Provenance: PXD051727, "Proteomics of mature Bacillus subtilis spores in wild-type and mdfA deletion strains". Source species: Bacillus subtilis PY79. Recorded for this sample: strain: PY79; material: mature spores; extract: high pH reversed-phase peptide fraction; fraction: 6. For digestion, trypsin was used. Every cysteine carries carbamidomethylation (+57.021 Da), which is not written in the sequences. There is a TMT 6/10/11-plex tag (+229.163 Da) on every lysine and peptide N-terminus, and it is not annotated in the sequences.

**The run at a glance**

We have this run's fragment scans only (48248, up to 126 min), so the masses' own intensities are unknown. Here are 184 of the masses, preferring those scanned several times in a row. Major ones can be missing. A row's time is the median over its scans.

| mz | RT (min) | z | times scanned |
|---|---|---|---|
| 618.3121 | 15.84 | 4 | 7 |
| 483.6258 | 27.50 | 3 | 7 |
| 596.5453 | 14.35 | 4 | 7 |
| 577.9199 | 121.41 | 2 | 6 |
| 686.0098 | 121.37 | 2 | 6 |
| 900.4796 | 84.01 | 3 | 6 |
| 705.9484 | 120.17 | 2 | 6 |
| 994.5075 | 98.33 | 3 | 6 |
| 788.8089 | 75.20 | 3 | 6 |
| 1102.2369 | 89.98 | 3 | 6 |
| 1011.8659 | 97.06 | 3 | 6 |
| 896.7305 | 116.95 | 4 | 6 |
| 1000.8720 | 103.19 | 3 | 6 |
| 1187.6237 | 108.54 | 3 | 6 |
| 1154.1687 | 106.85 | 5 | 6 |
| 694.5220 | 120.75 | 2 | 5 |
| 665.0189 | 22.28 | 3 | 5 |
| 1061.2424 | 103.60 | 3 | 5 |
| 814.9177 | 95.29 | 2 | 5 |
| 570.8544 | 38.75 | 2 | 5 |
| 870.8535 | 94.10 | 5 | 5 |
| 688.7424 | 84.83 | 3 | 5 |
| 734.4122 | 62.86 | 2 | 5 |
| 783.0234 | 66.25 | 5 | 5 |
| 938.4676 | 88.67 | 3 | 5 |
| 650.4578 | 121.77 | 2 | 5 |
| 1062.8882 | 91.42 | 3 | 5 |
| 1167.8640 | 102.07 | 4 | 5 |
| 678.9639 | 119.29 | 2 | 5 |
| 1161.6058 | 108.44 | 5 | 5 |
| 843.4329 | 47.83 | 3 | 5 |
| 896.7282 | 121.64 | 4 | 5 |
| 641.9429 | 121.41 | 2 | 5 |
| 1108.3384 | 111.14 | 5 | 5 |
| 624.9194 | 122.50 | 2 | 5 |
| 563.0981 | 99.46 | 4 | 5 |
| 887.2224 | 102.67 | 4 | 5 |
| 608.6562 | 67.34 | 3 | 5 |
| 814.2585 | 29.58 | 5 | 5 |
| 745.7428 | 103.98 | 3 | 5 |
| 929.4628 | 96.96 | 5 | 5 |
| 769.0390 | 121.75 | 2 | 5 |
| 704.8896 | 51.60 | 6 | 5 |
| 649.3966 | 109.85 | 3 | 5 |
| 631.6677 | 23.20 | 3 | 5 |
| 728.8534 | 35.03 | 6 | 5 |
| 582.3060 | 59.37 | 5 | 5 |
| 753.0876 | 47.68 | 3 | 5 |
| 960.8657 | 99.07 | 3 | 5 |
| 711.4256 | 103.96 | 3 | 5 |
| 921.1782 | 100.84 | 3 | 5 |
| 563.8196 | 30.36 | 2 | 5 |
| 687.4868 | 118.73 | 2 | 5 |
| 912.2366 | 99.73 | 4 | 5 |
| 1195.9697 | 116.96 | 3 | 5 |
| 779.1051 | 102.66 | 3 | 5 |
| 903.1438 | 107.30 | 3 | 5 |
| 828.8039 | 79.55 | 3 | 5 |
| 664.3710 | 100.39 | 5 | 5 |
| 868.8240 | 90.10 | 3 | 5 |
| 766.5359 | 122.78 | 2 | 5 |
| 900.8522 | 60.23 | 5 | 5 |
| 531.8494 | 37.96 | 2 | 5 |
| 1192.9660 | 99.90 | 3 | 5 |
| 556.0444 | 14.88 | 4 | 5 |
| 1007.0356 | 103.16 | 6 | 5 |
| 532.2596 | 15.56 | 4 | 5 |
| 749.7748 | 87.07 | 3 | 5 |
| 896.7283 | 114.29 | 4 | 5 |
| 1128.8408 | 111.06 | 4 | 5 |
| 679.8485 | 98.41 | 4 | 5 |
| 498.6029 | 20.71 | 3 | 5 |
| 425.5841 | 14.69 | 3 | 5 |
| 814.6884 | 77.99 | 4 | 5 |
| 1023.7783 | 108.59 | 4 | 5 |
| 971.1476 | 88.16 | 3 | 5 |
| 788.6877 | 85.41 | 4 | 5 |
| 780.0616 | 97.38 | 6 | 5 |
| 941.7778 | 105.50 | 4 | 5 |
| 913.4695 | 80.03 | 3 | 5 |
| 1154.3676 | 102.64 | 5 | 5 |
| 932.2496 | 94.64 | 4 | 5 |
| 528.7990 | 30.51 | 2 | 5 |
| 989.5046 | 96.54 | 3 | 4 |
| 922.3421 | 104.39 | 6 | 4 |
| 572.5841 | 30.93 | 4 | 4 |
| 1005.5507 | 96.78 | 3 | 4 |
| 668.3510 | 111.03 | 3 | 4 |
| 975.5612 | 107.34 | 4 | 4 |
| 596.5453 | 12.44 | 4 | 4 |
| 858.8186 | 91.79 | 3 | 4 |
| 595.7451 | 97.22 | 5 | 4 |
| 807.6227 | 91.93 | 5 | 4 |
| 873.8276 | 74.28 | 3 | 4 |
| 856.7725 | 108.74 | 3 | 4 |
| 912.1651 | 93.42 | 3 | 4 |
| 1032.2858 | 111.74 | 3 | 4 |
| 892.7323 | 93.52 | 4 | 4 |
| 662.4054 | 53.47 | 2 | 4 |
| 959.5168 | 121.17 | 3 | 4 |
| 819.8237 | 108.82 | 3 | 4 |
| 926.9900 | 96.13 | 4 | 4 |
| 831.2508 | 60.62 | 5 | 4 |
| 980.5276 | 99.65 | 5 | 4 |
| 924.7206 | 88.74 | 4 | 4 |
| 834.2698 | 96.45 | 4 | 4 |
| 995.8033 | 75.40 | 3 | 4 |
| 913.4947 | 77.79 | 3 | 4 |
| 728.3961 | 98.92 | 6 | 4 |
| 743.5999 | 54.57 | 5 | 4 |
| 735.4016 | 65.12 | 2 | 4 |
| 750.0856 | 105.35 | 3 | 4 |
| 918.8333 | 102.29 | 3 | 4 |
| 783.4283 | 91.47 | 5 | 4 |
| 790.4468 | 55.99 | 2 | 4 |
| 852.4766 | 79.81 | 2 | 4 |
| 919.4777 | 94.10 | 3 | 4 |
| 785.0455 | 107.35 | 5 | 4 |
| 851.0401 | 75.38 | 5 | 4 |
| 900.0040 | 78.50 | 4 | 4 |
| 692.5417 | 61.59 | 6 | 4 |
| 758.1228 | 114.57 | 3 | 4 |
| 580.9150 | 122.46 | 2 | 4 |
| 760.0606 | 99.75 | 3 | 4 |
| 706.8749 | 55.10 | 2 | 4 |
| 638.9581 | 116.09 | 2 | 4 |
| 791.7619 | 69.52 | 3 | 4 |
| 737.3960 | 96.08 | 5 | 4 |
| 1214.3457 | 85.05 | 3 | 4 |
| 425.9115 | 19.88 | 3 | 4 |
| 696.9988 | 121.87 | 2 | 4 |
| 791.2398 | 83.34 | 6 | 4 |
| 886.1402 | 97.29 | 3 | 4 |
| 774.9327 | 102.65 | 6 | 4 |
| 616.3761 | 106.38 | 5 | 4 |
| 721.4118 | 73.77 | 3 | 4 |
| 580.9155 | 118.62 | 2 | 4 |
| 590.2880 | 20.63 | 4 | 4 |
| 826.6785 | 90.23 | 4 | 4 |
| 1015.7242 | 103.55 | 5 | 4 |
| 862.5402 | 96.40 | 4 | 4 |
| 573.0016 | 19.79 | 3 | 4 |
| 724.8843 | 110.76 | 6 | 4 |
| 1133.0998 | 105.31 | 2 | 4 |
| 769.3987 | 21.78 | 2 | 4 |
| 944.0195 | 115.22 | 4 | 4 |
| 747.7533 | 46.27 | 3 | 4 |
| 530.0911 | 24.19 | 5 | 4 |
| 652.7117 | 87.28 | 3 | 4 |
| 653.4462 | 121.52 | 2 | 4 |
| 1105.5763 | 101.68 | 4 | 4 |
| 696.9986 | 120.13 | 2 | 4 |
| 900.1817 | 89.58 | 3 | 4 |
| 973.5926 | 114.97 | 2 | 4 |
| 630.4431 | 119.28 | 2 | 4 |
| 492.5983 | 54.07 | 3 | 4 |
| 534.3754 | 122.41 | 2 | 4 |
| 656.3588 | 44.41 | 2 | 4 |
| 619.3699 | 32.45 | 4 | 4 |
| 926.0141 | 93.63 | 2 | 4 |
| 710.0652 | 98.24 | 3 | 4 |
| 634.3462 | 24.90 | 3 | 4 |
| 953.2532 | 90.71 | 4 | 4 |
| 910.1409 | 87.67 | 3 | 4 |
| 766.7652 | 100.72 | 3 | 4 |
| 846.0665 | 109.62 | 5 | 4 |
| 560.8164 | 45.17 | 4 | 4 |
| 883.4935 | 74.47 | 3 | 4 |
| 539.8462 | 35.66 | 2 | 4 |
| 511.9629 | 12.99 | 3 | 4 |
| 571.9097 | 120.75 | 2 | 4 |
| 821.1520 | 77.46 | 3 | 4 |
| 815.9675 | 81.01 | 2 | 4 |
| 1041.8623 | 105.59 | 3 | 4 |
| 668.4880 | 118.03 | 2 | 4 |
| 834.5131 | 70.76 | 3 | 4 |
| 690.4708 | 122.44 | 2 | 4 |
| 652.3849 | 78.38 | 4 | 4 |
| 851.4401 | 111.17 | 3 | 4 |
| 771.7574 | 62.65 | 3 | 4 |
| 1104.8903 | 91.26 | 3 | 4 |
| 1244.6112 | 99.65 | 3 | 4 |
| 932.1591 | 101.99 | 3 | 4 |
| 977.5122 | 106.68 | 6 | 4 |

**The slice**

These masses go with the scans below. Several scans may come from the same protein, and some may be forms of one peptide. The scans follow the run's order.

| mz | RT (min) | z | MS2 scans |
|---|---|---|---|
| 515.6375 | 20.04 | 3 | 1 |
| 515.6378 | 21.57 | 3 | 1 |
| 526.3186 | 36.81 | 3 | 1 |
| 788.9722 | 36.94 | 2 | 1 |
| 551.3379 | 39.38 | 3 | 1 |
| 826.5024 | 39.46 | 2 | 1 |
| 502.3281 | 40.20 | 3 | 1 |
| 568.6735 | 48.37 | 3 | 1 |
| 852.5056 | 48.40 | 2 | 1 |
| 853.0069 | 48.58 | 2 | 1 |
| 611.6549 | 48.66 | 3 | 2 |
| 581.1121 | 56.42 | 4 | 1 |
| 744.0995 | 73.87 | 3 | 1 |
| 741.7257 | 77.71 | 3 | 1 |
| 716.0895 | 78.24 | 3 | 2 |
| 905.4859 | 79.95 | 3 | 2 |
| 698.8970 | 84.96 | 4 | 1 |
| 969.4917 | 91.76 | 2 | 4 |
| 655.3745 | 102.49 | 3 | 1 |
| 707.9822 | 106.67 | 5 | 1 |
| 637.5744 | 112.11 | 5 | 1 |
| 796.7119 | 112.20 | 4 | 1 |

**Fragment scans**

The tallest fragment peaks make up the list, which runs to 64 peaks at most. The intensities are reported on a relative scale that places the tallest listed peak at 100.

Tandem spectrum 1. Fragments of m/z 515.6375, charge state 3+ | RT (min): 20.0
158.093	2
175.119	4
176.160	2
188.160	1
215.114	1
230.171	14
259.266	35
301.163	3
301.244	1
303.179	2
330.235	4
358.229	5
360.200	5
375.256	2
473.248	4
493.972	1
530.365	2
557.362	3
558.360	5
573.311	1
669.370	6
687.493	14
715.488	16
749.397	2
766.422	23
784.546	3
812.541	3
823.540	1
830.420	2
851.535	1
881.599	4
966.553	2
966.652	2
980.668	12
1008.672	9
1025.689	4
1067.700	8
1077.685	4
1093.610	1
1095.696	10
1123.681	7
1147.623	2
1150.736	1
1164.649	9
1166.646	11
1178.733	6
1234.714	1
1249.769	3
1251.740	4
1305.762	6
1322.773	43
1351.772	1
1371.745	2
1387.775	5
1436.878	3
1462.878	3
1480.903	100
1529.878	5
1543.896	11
Peak identities: y_1-NH3 = 158.093; y_1 = 175.119; y_2-NH3 = 215.114; intact tag = 230.171; y_3 = 303.179; a_1 = 330.235; b_1 = 358.229; y_5-CH4SO = 473.248; y_7-CH4SO = 669.370; a_2 = 687.493; b_2 = 715.488; y_8-CH4SO = 766.422; a_3 = 784.546; b_3 = 812.541; y_8 = 830.420; a_5 = 980.668; b_5 = 1008.672; a_6 = 1067.700; b_6-H2O = 1077.685; b_6 = 1095.696; y_9-CH4SO = 1123.681; b_7-CH4SO = 1178.733; b_8-CH4SO = 1249.769
Proposed peptide: QKPPVSM[Oxidation]AGR (confident, 99%)
From: Uncharacterized protein YqhR (yqhR, P54516)

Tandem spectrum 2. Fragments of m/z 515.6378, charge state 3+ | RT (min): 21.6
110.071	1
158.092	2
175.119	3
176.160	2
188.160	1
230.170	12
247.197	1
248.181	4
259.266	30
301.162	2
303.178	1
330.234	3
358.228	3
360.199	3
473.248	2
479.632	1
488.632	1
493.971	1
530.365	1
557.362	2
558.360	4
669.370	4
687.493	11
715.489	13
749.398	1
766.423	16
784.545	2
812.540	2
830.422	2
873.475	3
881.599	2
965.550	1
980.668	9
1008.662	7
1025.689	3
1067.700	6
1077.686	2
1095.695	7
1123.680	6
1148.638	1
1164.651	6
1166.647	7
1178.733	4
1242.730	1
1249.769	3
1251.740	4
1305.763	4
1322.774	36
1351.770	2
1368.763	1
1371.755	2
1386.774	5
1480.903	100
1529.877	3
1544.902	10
The same precursor as scan 1, but 2 min later. Recurring here: that scan's b_1, b_2, b_3, b_5, b_6, y_1, y_3 and y_8.
Peak identities: y_1-NH3 = 158.092; y_1 = 175.119; intact tag = 230.170; y_3 = 303.178; a_1 = 330.234; b_1 = 358.228; y_5-CH4SO = 473.248; y_7-CH4SO = 669.370; a_2 = 687.493; b_2 = 715.489; y_8-CH4SO = 766.423; a_3 = 784.545; b_3 = 812.540; y_8 = 830.422; a_5 = 980.668; b_5 = 1008.662; a_6 = 1067.700; b_6-H2O = 1077.686; b_6 = 1095.695; y_9-CH4SO = 1123.680; b_7-CH4SO = 1178.733; b_7 = 1242.730; b_8-CH4SO = 1249.769; prec = 1544.902
Proposed peptide: QKPPVSM[Oxidation]AGR (confident, 99%)
From: Uncharacterized protein YqhR (yqhR, P54516)

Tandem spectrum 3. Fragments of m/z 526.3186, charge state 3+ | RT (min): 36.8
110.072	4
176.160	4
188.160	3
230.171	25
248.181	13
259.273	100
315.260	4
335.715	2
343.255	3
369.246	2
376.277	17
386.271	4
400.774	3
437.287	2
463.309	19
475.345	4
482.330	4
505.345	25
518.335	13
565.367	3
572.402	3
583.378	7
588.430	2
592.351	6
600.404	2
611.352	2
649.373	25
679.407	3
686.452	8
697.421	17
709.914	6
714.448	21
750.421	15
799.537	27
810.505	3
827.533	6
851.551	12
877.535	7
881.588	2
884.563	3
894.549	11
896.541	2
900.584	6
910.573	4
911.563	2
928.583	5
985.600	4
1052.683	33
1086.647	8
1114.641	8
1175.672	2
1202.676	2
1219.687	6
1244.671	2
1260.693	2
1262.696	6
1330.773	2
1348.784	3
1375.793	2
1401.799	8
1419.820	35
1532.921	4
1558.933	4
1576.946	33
Peak identities: intact tag = 230.171; y_1 = 376.277; b_1 = 386.271; y_2 = 463.309; b_2-NH3 = 482.330; b_3-NH3 = 583.378; y_3 = 592.351; b_3 = 600.404; y_4 = 649.373; a_4 = 686.452; b_4-NH3 = 697.421; b_4 = 714.448; y_5 = 750.421; a_5 = 799.537; b_5-NH3 = 810.505; b_5 = 827.533; a_6 = 900.584; b_6-H2O = 910.573; b_6 = 928.583; b_7 = 985.600; a_8 = 1086.647; b_8 = 1114.641; prec = 1576.946
Proposed peptide: RLTNLTGESK (confident, 99%)
From: Citrate synthase 2 (citZ, P39120)

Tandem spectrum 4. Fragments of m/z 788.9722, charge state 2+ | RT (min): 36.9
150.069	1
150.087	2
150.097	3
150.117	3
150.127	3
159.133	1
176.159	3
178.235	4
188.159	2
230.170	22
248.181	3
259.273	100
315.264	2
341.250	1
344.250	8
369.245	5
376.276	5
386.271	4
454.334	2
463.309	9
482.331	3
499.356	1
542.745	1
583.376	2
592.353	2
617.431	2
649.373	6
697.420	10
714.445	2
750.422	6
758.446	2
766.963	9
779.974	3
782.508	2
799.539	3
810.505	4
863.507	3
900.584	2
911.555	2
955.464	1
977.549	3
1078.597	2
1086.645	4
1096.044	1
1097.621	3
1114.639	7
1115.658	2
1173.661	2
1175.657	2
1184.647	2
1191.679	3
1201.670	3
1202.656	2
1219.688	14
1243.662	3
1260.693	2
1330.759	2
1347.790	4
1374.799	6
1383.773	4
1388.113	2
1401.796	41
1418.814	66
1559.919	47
The same neutral mass as scan 3, in a different charge state and at about the same time. Recurring here: that scan's b_1, b_4, b_8, y_1, y_2, y_3, y_4 and y_5.
Peak identities: intact tag = 230.170; y_1 = 376.276; b_1 = 386.271; y_2 = 463.309; b_2-NH3 = 482.331; b_2 = 499.356; b_3-NH3 = 583.376; y_3 = 592.353; y_4 = 649.373; b_4-NH3 = 697.420; b_4 = 714.445; y_5 = 750.422; prec-H2O²⁺ = 779.974; b_5-NH3 = 810.505; y_6 = 863.507; b_6-NH3 = 911.555; y_7 = 977.549; y_8 = 1078.597; a_8 = 1086.645; b_8-NH3 = 1097.621; b_8 = 1114.639; y_9-H2O = 1173.661; b_9-NH3 = 1184.647; y_9 = 1191.679; b_9 = 1201.670
Proposed peptide: RLTNLTGESK (confident, 99%)
From: Citrate synthase 2 (citZ, P39120)

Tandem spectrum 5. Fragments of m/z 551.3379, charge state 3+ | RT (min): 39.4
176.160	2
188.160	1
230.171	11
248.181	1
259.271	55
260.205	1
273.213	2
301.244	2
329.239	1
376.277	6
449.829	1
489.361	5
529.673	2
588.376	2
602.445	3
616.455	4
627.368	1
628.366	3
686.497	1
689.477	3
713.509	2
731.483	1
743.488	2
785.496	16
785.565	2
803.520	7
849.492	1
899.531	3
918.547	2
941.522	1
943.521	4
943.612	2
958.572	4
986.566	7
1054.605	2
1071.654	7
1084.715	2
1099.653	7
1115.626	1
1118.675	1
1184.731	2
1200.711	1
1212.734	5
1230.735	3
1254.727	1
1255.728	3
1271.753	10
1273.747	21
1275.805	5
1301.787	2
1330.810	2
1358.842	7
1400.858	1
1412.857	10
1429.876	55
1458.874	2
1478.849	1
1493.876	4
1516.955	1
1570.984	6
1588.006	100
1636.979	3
Peak identities: intact tag = 230.171; y_1 = 376.277; y_2 = 489.361; y_3 = 602.445; y_4 = 689.477; b_3-CH4SO = 785.496; y_5 = 803.520; b_3 = 849.492; b_4-CH4SO = 899.531; y_6 = 918.547; b_5-CH4SO = 986.566; b_6-CH4SO = 1099.653; b_7-CH4SO = 1212.734; y_7 = 1275.805
Proposed peptide: M[Oxidation]KDNSLLK (probable, 90%)
From: Uncharacterized protein YqhY (yqhY, P54519)

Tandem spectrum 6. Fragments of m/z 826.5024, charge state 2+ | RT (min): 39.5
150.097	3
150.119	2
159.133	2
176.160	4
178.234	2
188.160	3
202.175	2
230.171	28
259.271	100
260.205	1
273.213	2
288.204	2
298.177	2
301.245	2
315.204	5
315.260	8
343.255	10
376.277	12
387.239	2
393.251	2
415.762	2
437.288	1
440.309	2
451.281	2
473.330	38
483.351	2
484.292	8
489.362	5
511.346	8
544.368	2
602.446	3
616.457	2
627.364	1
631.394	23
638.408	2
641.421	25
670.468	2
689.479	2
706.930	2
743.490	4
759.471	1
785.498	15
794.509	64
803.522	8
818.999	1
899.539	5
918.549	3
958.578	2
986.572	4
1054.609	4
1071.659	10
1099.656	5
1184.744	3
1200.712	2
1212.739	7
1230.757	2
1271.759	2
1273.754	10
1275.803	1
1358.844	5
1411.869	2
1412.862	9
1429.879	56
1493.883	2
Same neutral mass as scan 5, in a different charge state and at about the same time. Recurring here: scan 5's y_1, y_2, y_3, y_4, y_5, y_6 and y_7.
Peak identities: intact tag = 230.171; y_1 = 376.277; y_2 = 489.362; y_3 = 602.446; y_7²⁺ = 638.408; b_2-CH4SO = 670.468; y_4 = 689.479; b_3-CH4SO = 785.498; prec-CH4SO²⁺ = 794.509; y_5 = 803.522; b_4-CH4SO = 899.539; y_6 = 918.549; b_5-CH4SO = 986.572; b_6-CH4SO = 1099.656; b_7-CH4SO = 1212.739; y_7 = 1275.803
Proposed peptide: M[Oxidation]KDNSLLK (probable, 90%)
From: Uncharacterized protein YqhY (yqhY, P54519)

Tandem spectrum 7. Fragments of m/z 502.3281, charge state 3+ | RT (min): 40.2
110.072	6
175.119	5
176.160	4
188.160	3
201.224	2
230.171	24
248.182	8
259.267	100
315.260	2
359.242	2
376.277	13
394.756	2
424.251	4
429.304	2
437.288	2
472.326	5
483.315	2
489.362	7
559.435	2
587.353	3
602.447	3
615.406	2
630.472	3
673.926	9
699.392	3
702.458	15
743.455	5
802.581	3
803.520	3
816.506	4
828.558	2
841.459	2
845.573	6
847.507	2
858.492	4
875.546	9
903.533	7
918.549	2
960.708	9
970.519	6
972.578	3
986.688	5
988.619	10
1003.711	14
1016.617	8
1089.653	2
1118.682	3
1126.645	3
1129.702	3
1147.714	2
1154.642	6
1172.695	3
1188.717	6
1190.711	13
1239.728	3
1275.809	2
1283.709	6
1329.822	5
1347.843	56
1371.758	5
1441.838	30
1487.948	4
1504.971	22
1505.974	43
Compared with scan 6, the neutral mass is about 147.03 Da lighter. Recurring here: that scan's y_1, y_2, y_3, y_5 and y_6.
Peak identities: intact tag = 230.171; y_1 = 376.277; y_2 = 489.362; a_1 = 559.435; y_3 = 602.447; b_2 = 702.458; y_5 = 803.520; b_3 = 816.506; b_4 = 903.533; y_6 = 918.549; a_5 = 988.619; b_5 = 1016.617; b_6 = 1129.702; prec = 1504.971
Proposed peptide: KDNSLLK (probable, 90%)
From: Uncharacterized protein YqhY (yqhY, P54519)

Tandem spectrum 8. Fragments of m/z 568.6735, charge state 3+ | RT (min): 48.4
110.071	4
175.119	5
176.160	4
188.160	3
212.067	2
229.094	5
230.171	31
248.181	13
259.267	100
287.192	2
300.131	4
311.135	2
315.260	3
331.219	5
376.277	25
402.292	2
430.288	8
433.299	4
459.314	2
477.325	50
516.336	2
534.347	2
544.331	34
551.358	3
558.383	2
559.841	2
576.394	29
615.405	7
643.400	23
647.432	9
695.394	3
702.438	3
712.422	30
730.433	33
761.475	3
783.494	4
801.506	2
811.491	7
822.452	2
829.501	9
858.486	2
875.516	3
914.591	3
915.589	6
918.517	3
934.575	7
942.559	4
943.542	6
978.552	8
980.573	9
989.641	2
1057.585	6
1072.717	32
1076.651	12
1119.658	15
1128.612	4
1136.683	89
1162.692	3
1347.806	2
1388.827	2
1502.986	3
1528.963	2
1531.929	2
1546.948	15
Peak identities: internal-NN = 229.094; intact tag = 230.171; internal-NNA = 300.131; b_1 = 331.219; y_1 = 376.277; a_2 = 402.292; b_2 = 430.288; y_2-H2O = 459.314; y_2 = 477.325; a_3 = 516.336; b_3 = 544.331; y_3-H2O = 558.383; y_3 = 576.394; a_4 = 615.405; b_4 = 643.400; y_4 = 647.432; a_5 = 702.438; b_5-H2O = 712.422; b_5 = 730.433; y_5 = 761.475; a_6 = 801.506; b_6-H2O = 811.491; b_6 = 829.501; y_6-NH3 = 858.486; y_6 = 875.516; b_7 = 943.542; b_8 = 1057.585
Proposed peptide: TVNVSVNNAVTK (confident, 99%)
From: Uncharacterized serine protease YyxA (yyxA, P39668)

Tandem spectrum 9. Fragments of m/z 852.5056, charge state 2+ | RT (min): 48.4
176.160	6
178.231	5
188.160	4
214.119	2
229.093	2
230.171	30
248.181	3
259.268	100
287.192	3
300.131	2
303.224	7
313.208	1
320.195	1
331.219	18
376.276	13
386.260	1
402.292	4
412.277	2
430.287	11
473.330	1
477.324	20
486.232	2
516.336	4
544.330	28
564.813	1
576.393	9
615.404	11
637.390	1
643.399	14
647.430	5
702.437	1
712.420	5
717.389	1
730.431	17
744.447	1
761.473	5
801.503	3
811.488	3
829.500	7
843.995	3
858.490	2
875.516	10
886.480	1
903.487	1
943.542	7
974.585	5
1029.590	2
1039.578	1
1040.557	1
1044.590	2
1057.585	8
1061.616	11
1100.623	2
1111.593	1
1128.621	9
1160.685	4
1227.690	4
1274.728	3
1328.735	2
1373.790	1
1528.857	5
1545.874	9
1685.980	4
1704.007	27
Same neutral mass as scan 8, in a different charge state and at about the same time. Shared peaks include scan 8's b_7, b_8, y_1, y_2, y_3, y_4, y_5 and y_6.
Peak identities: internal-VN = 214.119; internal-NN = 229.093; intact tag = 230.171; internal-NNA = 300.131; a_1 = 303.224; b_1 = 331.219; y_1 = 376.276; a_2 = 402.292; b_2-H2O = 412.277; b_2 = 430.287; y_2 = 477.324; a_3 = 516.336; b_3 = 544.330; y_3 = 576.393; a_4 = 615.404; b_4 = 643.399; y_4 = 647.430; a_5 = 702.437; b_5-H2O = 712.420; b_5 = 730.431; y_5-NH3 = 744.447; y_5 = 761.473; a_6 = 801.503; b_6-H2O = 811.488; b_6 = 829.500; prec-NH3²⁺ = 843.995; y_6-NH3 = 858.490; y_6 = 875.516; b_7 = 943.542; y_7 = 974.585; a_8 = 1029.590; b_8-H2O = 1039.578; b_8-NH3 = 1040.557; y_8-NH3 = 1044.590; b_8 = 1057.585; y_8 = 1061.616; a_9 = 1100.623; b_9-NH3 = 1111.593; b_9 = 1128.621; y_9 = 1160.685; b_10 = 1227.690; y_10 = 1274.728; b_11 = 1328.735; y_11 = 1373.790; prec = 1704.007
Proposed peptide: TVNVSVNNAVTK (confident, 99%)
From: Uncharacterized serine protease YyxA (yyxA, P39668)

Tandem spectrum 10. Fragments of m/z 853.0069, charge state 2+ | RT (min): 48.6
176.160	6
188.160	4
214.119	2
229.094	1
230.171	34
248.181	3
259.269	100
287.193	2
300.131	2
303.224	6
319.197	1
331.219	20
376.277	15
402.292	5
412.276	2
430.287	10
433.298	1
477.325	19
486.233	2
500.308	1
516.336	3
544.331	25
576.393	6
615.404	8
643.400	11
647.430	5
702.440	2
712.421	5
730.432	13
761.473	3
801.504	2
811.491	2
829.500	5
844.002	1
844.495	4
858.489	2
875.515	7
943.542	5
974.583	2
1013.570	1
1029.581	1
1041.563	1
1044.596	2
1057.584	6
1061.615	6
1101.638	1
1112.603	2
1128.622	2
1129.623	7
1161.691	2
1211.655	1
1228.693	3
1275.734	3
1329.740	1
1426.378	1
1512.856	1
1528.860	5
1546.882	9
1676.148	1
Peak identities: internal-VN = 214.119; internal-NN = 229.094; intact tag = 230.171; internal-NNA = 300.131; a_1 = 303.224; b_1 = 331.219; y_1 = 376.277; a_2 = 402.292; b_2-H2O = 412.276; b_2 = 430.287; y_2 = 477.325; a_3 = 516.336; b_3 = 544.331; y_3 = 576.393; a_4 = 615.404; b_4 = 643.400; y_4 = 647.430; a_5 = 702.440; b_5-H2O = 712.421; b_5 = 730.432; y_5 = 761.473; a_6 = 801.504; b_6-H2O = 811.491; b_6 = 829.500; prec-NH3²⁺ = 844.002; prec-NH3²⁺+i = 844.495; y_6-NH3 = 858.489; y_6 = 875.515; b_7 = 943.542; y_7 = 974.583; y_8-NH3 = 1044.596; b_8 = 1057.584; y_8 = 1061.615; b_9 = 1128.622; b_9+i = 1129.623
Proposed peptide: TVNVSVNNAVTK selected as M+1 (confident, 99%)
From: Uncharacterized serine protease YyxA (yyxA, P39668)

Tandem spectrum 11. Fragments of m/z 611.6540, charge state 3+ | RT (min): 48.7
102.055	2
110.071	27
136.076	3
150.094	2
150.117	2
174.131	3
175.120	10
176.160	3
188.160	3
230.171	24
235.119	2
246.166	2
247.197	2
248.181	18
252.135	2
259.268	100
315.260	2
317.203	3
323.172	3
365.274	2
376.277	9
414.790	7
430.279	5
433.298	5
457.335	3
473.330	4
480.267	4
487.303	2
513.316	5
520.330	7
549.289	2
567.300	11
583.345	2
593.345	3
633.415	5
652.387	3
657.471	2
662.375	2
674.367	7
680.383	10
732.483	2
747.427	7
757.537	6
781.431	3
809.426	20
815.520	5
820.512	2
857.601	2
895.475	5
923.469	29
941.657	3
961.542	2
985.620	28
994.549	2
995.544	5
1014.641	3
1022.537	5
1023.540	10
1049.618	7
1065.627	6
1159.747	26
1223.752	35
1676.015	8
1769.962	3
Peak identities: immonium E = 102.055; immonium H = 110.071; immonium Y = 136.076; y_1 = 175.120; intact tag = 230.171; b_1 = 317.203; y_4 = 430.279; b_2 = 480.267; y_5-CH4SO = 513.316; b_3-H2O = 549.289; b_3 = 567.300; a_4 = 652.387; b_4-H2O = 662.375; y_6 = 674.367; b_4 = 680.383; y_7-CH4SO = 747.427; a_5 = 781.431; b_5 = 809.426; a_6 = 895.475; b_6 = 923.469; a_7 = 994.549; b_7 = 1022.537
Proposed peptide: SYSLENVHPM[Oxidation]AALR (confident, 99%)
From: Citrate synthase 2 (citZ, P39120)

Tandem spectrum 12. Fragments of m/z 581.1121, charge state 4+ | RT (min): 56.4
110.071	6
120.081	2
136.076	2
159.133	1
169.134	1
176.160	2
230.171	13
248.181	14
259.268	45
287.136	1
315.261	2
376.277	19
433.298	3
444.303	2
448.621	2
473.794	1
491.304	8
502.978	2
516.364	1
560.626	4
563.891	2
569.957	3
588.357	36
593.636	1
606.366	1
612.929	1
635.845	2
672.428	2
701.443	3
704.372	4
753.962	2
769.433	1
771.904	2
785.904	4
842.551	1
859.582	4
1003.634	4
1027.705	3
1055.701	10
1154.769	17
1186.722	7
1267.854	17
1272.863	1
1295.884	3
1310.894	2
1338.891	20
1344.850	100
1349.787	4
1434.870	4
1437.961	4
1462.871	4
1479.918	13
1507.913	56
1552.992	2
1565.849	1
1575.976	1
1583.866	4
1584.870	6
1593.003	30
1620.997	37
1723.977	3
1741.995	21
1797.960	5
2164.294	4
Peak identities: immonium Y = 136.076; intact tag = 230.171; y_1 = 376.277; y_2 = 491.304; b_3²⁺ = 516.364; y_3 = 588.357; y_4 = 701.443; b_6 = 1344.850; a_7 = 1479.918; b_7 = 1507.913; a_8 = 1593.003; b_8 = 1620.997
Proposed peptide: SKKPTDYLIPDK (confident, 99%)
From: Nicotinate-nucleotide adenylyltransferase (nadD, P54455)

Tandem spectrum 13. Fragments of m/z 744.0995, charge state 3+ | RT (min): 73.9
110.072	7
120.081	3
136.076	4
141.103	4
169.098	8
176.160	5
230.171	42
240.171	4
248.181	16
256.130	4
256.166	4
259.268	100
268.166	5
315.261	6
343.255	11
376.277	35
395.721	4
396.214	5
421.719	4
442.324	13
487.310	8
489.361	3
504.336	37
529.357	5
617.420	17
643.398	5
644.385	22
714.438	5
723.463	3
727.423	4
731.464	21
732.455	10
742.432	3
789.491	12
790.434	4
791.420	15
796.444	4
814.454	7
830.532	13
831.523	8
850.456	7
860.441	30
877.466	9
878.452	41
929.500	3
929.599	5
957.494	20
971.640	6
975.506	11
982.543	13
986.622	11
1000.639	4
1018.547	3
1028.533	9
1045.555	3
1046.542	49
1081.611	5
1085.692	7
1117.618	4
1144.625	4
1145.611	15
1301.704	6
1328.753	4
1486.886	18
Peak identities: internal-PA-CO = 141.103; internal-PA = 169.098; intact tag = 230.171; internal-SPA = 256.130; internal-VVG = 256.166; internal-PAV = 268.166; a_1 = 315.261; b_1 = 343.255; y_1 = 376.277; b_2 = 442.324; y_2-NH3 = 487.310; y_2 = 504.336; b_3 = 529.357; y_3 = 617.420; b_4 = 644.385; y_4-NH3 = 714.438; b_5-CH4SO = 727.423; y_4 = 731.464; b_5 = 791.420; b_6-CH4SO = 814.454; y_5 = 830.532; a_6 = 850.456; b_6-H2O = 860.441; b_6 = 878.452; y_6 = 929.599; b_7-H2O = 957.494; b_7 = 975.506; b_8-CH4SO = 982.543; y_7 = 986.622; a_8 = 1018.547; b_8-H2O = 1028.533; b_8 = 1046.542; b_9-CH4SO = 1081.611; y_8 = 1085.692; a_9 = 1117.618; b_9 = 1145.611; b_11 = 1301.704
Proposed peptide: IVSN[Deamidated]M[Oxidation]SPAVVGVVNIQK (confident, 98%)
From: Uncharacterized serine protease YyxA (yyxA, P39668)

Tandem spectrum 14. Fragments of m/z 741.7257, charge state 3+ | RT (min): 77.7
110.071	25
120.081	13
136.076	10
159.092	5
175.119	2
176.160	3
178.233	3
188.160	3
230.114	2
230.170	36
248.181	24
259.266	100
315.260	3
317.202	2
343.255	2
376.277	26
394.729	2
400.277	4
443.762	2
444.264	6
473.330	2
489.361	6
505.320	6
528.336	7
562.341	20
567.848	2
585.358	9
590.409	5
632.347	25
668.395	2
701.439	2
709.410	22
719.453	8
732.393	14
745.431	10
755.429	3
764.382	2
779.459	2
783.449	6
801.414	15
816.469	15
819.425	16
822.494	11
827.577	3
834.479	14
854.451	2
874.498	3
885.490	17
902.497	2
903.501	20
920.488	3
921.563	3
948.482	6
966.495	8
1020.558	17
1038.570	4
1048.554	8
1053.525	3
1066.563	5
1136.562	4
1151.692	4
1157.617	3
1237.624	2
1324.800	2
Peak identities: immonium H = 110.071; immonium Y = 136.076; immonium W = 159.092; intact tag = 230.170; b_1 = 317.202; y_1 = 376.277; y_2 = 489.361; y_3 = 590.409; b_4 = 632.347; y_4-H2O = 701.439; y_4 = 719.453; b_5 = 745.431; b_6 = 816.469; y_5 = 834.479; b_7-H2O = 885.490; b_7 = 903.501; y_6 = 1020.558; a_8 = 1038.570; b_8-H2O = 1048.554; b_8 = 1066.563; y_7 = 1157.617
Proposed peptide: SLSDIASYHWDETLK (confident, 99%)
From: Uncharacterized serine protease YyxA (yyxA, P39668)

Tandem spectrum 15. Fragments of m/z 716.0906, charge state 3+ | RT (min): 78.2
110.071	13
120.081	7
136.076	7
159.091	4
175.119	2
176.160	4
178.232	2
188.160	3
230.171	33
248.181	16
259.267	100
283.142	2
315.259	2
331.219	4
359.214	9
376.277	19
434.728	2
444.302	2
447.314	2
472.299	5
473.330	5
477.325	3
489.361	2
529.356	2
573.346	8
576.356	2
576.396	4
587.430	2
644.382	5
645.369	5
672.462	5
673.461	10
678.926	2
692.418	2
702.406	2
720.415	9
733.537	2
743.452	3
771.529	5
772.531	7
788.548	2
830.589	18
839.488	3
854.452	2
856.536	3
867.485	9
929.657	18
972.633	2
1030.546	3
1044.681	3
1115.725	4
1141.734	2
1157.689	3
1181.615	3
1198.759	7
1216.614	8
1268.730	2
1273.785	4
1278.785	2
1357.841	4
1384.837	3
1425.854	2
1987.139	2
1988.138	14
Peak identities: immonium F = 120.081; immonium Y = 136.076; intact tag = 230.171; a_1 = 331.219; b_1 = 359.214; y_1 = 376.277; a_2 = 444.302; b_2 = 472.299; b_3 = 573.346; a_4 = 692.418; b_4-H2O = 702.406; b_4 = 720.415; y_2 = 733.537; y_3 = 830.589; a_5 = 839.488; b_5 = 867.485; y_4 = 929.657; b_6 = 1030.546; y_5 = 1044.681; y_6 = 1115.725; b_8 = 1216.614; y_7 = 1278.785; y_8 = 1425.854
Proposed peptide: EITFFYADVPKK selected as M+1 (confident, 99%)
From: Sporulation-killing factor biosynthesis protein SkfC (skfC, O31425)

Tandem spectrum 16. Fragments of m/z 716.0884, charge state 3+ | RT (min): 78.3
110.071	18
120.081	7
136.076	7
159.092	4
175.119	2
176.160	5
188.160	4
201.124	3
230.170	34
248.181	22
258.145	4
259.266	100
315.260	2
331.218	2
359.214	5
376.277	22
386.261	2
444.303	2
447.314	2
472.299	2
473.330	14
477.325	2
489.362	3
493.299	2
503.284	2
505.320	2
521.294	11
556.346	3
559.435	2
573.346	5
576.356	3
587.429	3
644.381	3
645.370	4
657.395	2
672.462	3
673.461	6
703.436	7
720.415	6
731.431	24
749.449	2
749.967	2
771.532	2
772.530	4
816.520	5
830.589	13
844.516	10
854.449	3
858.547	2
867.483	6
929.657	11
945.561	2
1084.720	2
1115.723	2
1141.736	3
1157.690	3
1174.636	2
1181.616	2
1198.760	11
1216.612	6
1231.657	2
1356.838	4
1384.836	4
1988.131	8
Peak identities: immonium F = 120.081; immonium Y = 136.076; intact tag = 230.170; a_1 = 331.218; b_1 = 359.214; y_1 = 376.277; a_2 = 444.303; b_2 = 472.299; b_3 = 573.346; b_4 = 720.415; y_3 = 830.589; b_5 = 867.483; y_4 = 929.657; y_6 = 1115.723; b_8 = 1216.612
Proposed peptide: EITFFYADVPKK selected as M+1 (confident, 99%)
From: Sporulation-killing factor biosynthesis protein SkfC (skfC, O31425)

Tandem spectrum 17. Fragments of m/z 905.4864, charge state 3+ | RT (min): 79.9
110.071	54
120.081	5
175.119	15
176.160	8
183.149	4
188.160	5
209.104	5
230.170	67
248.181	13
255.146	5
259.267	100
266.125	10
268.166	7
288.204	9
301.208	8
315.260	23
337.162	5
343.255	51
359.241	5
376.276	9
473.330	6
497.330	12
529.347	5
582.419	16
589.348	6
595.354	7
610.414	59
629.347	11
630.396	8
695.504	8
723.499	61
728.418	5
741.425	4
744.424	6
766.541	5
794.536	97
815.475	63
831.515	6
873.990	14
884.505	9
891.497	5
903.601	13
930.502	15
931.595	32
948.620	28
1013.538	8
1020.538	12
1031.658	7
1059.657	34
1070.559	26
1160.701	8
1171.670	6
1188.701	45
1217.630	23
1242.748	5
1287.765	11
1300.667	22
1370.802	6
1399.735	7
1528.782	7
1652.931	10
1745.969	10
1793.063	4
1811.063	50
Peak identities: none
Proposed peptide: not identified

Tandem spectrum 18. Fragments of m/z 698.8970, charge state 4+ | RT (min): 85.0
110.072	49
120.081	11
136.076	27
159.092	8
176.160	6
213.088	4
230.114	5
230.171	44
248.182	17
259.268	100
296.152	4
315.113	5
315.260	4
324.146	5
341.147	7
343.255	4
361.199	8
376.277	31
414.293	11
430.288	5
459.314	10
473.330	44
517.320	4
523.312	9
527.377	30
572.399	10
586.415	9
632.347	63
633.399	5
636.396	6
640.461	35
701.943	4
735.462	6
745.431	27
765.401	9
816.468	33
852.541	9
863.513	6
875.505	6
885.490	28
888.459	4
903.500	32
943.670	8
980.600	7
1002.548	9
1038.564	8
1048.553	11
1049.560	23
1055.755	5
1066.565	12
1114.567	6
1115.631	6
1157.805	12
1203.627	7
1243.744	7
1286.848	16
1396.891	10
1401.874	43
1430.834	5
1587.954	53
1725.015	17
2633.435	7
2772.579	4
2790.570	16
Peak identities: immonium H = 110.072; immonium Y = 136.076; immonium W = 159.092; intact tag = 230.171; internal-HW-CO = 296.152; internal-HW = 324.146; y_1 = 376.277; b_2 = 430.288; y_2 = 473.330; b_3 = 517.320; internal-TLK = 572.399; y_3 = 586.415; b_4 = 632.347; b_5 = 745.431; b_6 = 816.468; a_7 = 875.505; b_7-H2O = 885.490; b_7 = 903.500; y_4 = 943.670; a_8 = 1038.564; b_8-H2O = 1048.553; b_8-H2O+i = 1049.560; b_8 = 1066.565; y_6 = 1157.805; b_9 = 1203.627; y_7 = 1286.848; y_8 = 1401.874; y_9 = 1587.954; y_10 = 1725.015; prec = 2790.570
Proposed peptide: SLSDIASYHWDETLKLPK selected as M+2 (confident, 98%)
From: Uncharacterized serine protease YyxA (yyxA, P39668)

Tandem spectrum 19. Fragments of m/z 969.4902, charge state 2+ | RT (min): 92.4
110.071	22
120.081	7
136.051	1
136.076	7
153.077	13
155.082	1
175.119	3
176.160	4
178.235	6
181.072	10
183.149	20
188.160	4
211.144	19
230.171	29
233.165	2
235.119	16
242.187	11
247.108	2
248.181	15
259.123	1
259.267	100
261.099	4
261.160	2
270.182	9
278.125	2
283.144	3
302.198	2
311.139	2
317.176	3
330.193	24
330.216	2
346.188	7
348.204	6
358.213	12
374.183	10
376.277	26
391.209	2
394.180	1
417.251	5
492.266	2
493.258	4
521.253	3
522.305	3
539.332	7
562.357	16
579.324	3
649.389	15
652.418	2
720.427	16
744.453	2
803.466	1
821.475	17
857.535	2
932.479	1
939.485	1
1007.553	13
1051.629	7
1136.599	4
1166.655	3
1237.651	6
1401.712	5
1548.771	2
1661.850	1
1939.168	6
Peak identities: none
Proposed peptide: no peptide assigned

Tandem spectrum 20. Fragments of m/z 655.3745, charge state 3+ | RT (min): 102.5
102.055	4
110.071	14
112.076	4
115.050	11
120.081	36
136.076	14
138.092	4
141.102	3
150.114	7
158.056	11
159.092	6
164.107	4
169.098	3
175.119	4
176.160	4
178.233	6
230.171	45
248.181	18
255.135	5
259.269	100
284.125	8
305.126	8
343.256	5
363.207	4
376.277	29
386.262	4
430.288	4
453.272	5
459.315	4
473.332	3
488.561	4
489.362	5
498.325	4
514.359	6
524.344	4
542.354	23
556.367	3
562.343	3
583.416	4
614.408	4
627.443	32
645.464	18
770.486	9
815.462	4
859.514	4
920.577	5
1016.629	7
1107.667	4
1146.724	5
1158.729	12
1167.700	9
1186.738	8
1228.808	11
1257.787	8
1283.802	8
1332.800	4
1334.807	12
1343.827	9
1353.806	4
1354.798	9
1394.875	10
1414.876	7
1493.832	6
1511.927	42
Peak identities: none
Proposed peptide: unidentified

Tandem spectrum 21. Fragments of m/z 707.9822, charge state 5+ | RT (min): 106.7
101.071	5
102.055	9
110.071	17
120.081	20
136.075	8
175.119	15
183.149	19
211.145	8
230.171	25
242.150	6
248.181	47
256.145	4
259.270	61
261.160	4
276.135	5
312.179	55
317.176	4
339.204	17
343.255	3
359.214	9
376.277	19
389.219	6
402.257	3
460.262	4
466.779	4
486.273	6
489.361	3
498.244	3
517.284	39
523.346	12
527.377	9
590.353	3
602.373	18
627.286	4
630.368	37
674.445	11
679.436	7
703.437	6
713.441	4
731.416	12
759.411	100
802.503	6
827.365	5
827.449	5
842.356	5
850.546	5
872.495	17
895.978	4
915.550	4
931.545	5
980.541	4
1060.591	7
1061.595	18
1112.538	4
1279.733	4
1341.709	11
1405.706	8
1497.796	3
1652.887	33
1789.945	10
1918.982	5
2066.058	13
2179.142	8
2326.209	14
Peak identities: none
Proposed peptide: unidentified

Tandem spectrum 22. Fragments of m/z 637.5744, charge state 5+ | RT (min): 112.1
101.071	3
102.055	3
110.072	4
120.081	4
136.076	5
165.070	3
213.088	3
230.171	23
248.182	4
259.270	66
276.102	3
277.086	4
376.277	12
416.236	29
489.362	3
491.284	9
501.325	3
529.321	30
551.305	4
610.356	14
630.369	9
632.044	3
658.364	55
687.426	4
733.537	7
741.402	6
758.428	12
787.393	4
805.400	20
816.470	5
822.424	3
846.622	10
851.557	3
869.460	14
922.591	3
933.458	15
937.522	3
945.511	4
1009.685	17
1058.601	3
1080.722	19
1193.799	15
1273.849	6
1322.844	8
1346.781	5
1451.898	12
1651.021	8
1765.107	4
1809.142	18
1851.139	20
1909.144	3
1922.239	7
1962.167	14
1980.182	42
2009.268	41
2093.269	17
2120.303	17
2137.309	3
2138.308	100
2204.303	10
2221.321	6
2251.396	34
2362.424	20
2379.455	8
Peak identities: immonium Q = 101.071; immonium E = 102.055; immonium Y = 136.076; intact tag = 230.171; internal-M[Oxidation]Q = 276.102; internal-EM[Oxidation] = 277.086; y_1 = 376.277; b_2 = 416.236; a_3 = 501.325; b_3 = 529.321; a_4 = 630.369; b_4 = 658.364; internal-ESLK = 687.426; y_2 = 733.537; b_5-CH4SO = 741.402; b_5-H2O = 787.393; b_5 = 805.400; y_3 = 846.622; b_6-CH4SO = 869.460; b_6 = 933.458; y_4 = 1009.685; y_5 = 1080.722; y_6 = 1193.799; y_7 = 1322.844; y_8 = 1451.898; y_9 = 1809.142; y_10 = 1922.239; y_11 = 2009.268; y_12-H2O = 2120.303; y_12 = 2138.308; y_13 = 2251.396; y_14-NH3 = 2362.424; y_14 = 2379.455
Proposed peptide: ADLEM[Oxidation]QIESLKEELAYLKK (confident, 99%)
From: Keratin, type I cytoskeletal 14 (KRT14, P02533, Homo sapiens) (or a close relative), a common contaminant

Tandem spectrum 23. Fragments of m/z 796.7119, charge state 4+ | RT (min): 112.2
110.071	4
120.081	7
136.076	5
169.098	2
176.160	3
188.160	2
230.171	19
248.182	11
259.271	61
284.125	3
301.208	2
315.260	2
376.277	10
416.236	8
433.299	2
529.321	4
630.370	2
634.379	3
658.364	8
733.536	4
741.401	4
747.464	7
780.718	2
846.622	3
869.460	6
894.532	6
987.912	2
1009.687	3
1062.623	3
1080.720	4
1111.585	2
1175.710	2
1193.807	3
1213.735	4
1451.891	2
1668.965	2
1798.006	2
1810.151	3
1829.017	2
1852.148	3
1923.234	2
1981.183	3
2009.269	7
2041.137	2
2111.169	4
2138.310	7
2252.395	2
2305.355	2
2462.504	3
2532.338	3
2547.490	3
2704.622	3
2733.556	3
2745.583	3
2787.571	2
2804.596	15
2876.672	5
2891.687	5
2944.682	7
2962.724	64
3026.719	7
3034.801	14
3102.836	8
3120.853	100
The same neutral mass as scan 22, in a different charge state and at about the same time. Recurring here: that scan's y_2, y_3, y_4, y_5, y_6, y_8, y_11 and y_12.
Peak identities: immonium Y = 136.076; intact tag = 230.171; b_1 = 301.208; y_1 = 376.277; b_2 = 416.236; b_3 = 529.321; a_4 = 630.370; b_4 = 658.364; y_2 = 733.536; b_5-CH4SO = 741.401; prec-CH4SO⁴⁺ = 780.718; y_3 = 846.622; b_6-CH4SO = 869.460; y_4 = 1009.687; y_5 = 1080.720; b_8-CH4SO = 1111.585; y_6 = 1193.807; y_8 = 1451.891; b_11-CH4SO = 1668.965; b_12-CH4SO = 1798.006; y_11 = 2009.269; b_15-CH4SO = 2111.169; y_12 = 2138.310; y_15-CH4SO = 2462.504; y_17-CH4SO = 2704.622
Proposed peptide: ADLEM[Oxidation]QIESLKEELAYLKK (probable, 90%)
From: Keratin, type I cytoskeletal 14 (KRT14, P02533, Homo sapiens) (or a close relative), a common contaminant

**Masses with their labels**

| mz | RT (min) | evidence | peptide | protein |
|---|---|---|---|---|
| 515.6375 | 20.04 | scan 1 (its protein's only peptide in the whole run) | QKPPVSM[Oxidation]AGR | yqhR (rests on one peptide) |
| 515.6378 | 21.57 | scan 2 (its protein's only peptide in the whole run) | QKPPVSM[Oxidation]AGR | yqhR (rests on one peptide) |
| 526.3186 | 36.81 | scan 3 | RLTNLTGESK | citZ |
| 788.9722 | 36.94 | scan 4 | RLTNLTGESK | citZ |
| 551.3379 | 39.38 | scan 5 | M[Oxidation]KDNSLLK | yqhY |
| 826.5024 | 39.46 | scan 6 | M[Oxidation]KDNSLLK | yqhY |
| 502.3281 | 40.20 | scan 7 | KDNSLLK | yqhY |
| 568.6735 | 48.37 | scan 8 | TVNVSVNNAVTK | yyxA |
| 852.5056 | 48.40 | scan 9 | TVNVSVNNAVTK | yyxA |
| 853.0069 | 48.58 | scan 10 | TVNVSVNNAVTK selected as M+1 | yyxA |
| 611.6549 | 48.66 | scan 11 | SYSLENVHPM[Oxidation]AALR | citZ |
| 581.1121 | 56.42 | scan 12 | SKKPTDYLIPDK | nadD |
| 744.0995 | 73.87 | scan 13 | IVSN[Deamidated]M[Oxidation]SPAVVGVVNIQK | yyxA |
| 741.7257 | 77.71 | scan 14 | SLSDIASYHWDETLK | yyxA |
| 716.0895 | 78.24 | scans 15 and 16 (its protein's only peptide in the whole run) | EITFFYADVPKK selected as M+1 | skfC (rests on one peptide) |
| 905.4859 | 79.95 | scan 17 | unlabelled | - |
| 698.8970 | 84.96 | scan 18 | SLSDIASYHWDETLKLPK selected as M+2 | yyxA |
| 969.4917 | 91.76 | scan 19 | unlabelled | - |
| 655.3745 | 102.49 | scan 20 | unlabelled | - |
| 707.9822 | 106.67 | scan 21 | unlabelled | - |
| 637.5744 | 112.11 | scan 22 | ADLEM[Oxidation]QIESLKEELAYLKK | KRT14 of Homo sapiens (or a close relative), a contaminant |
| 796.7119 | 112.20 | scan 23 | ADLEM[Oxidation]QIESLKEELAYLKK | KRT14 of Homo sapiens (or a close relative), a contaminant |

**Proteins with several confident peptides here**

- Scans 3, 4 and 11: 2 peptides of Citrate synthase 2 (citZ, P39120). These scans cover residues 82-95 and 276-285 of its 372 residues.
- Scans 5, 6 and 7: 2 peptides of Uncharacterized protein YqhY (yqhY, P54519). These scans cover residues 1-8 of its 135 residues.
- Scans 8, 9, 10, 13, 14 and 18: 4 peptides of Uncharacterized serine protease YyxA (yyxA, P39668). These scans cover residues 69-97 and 303-320 of its 400 residues.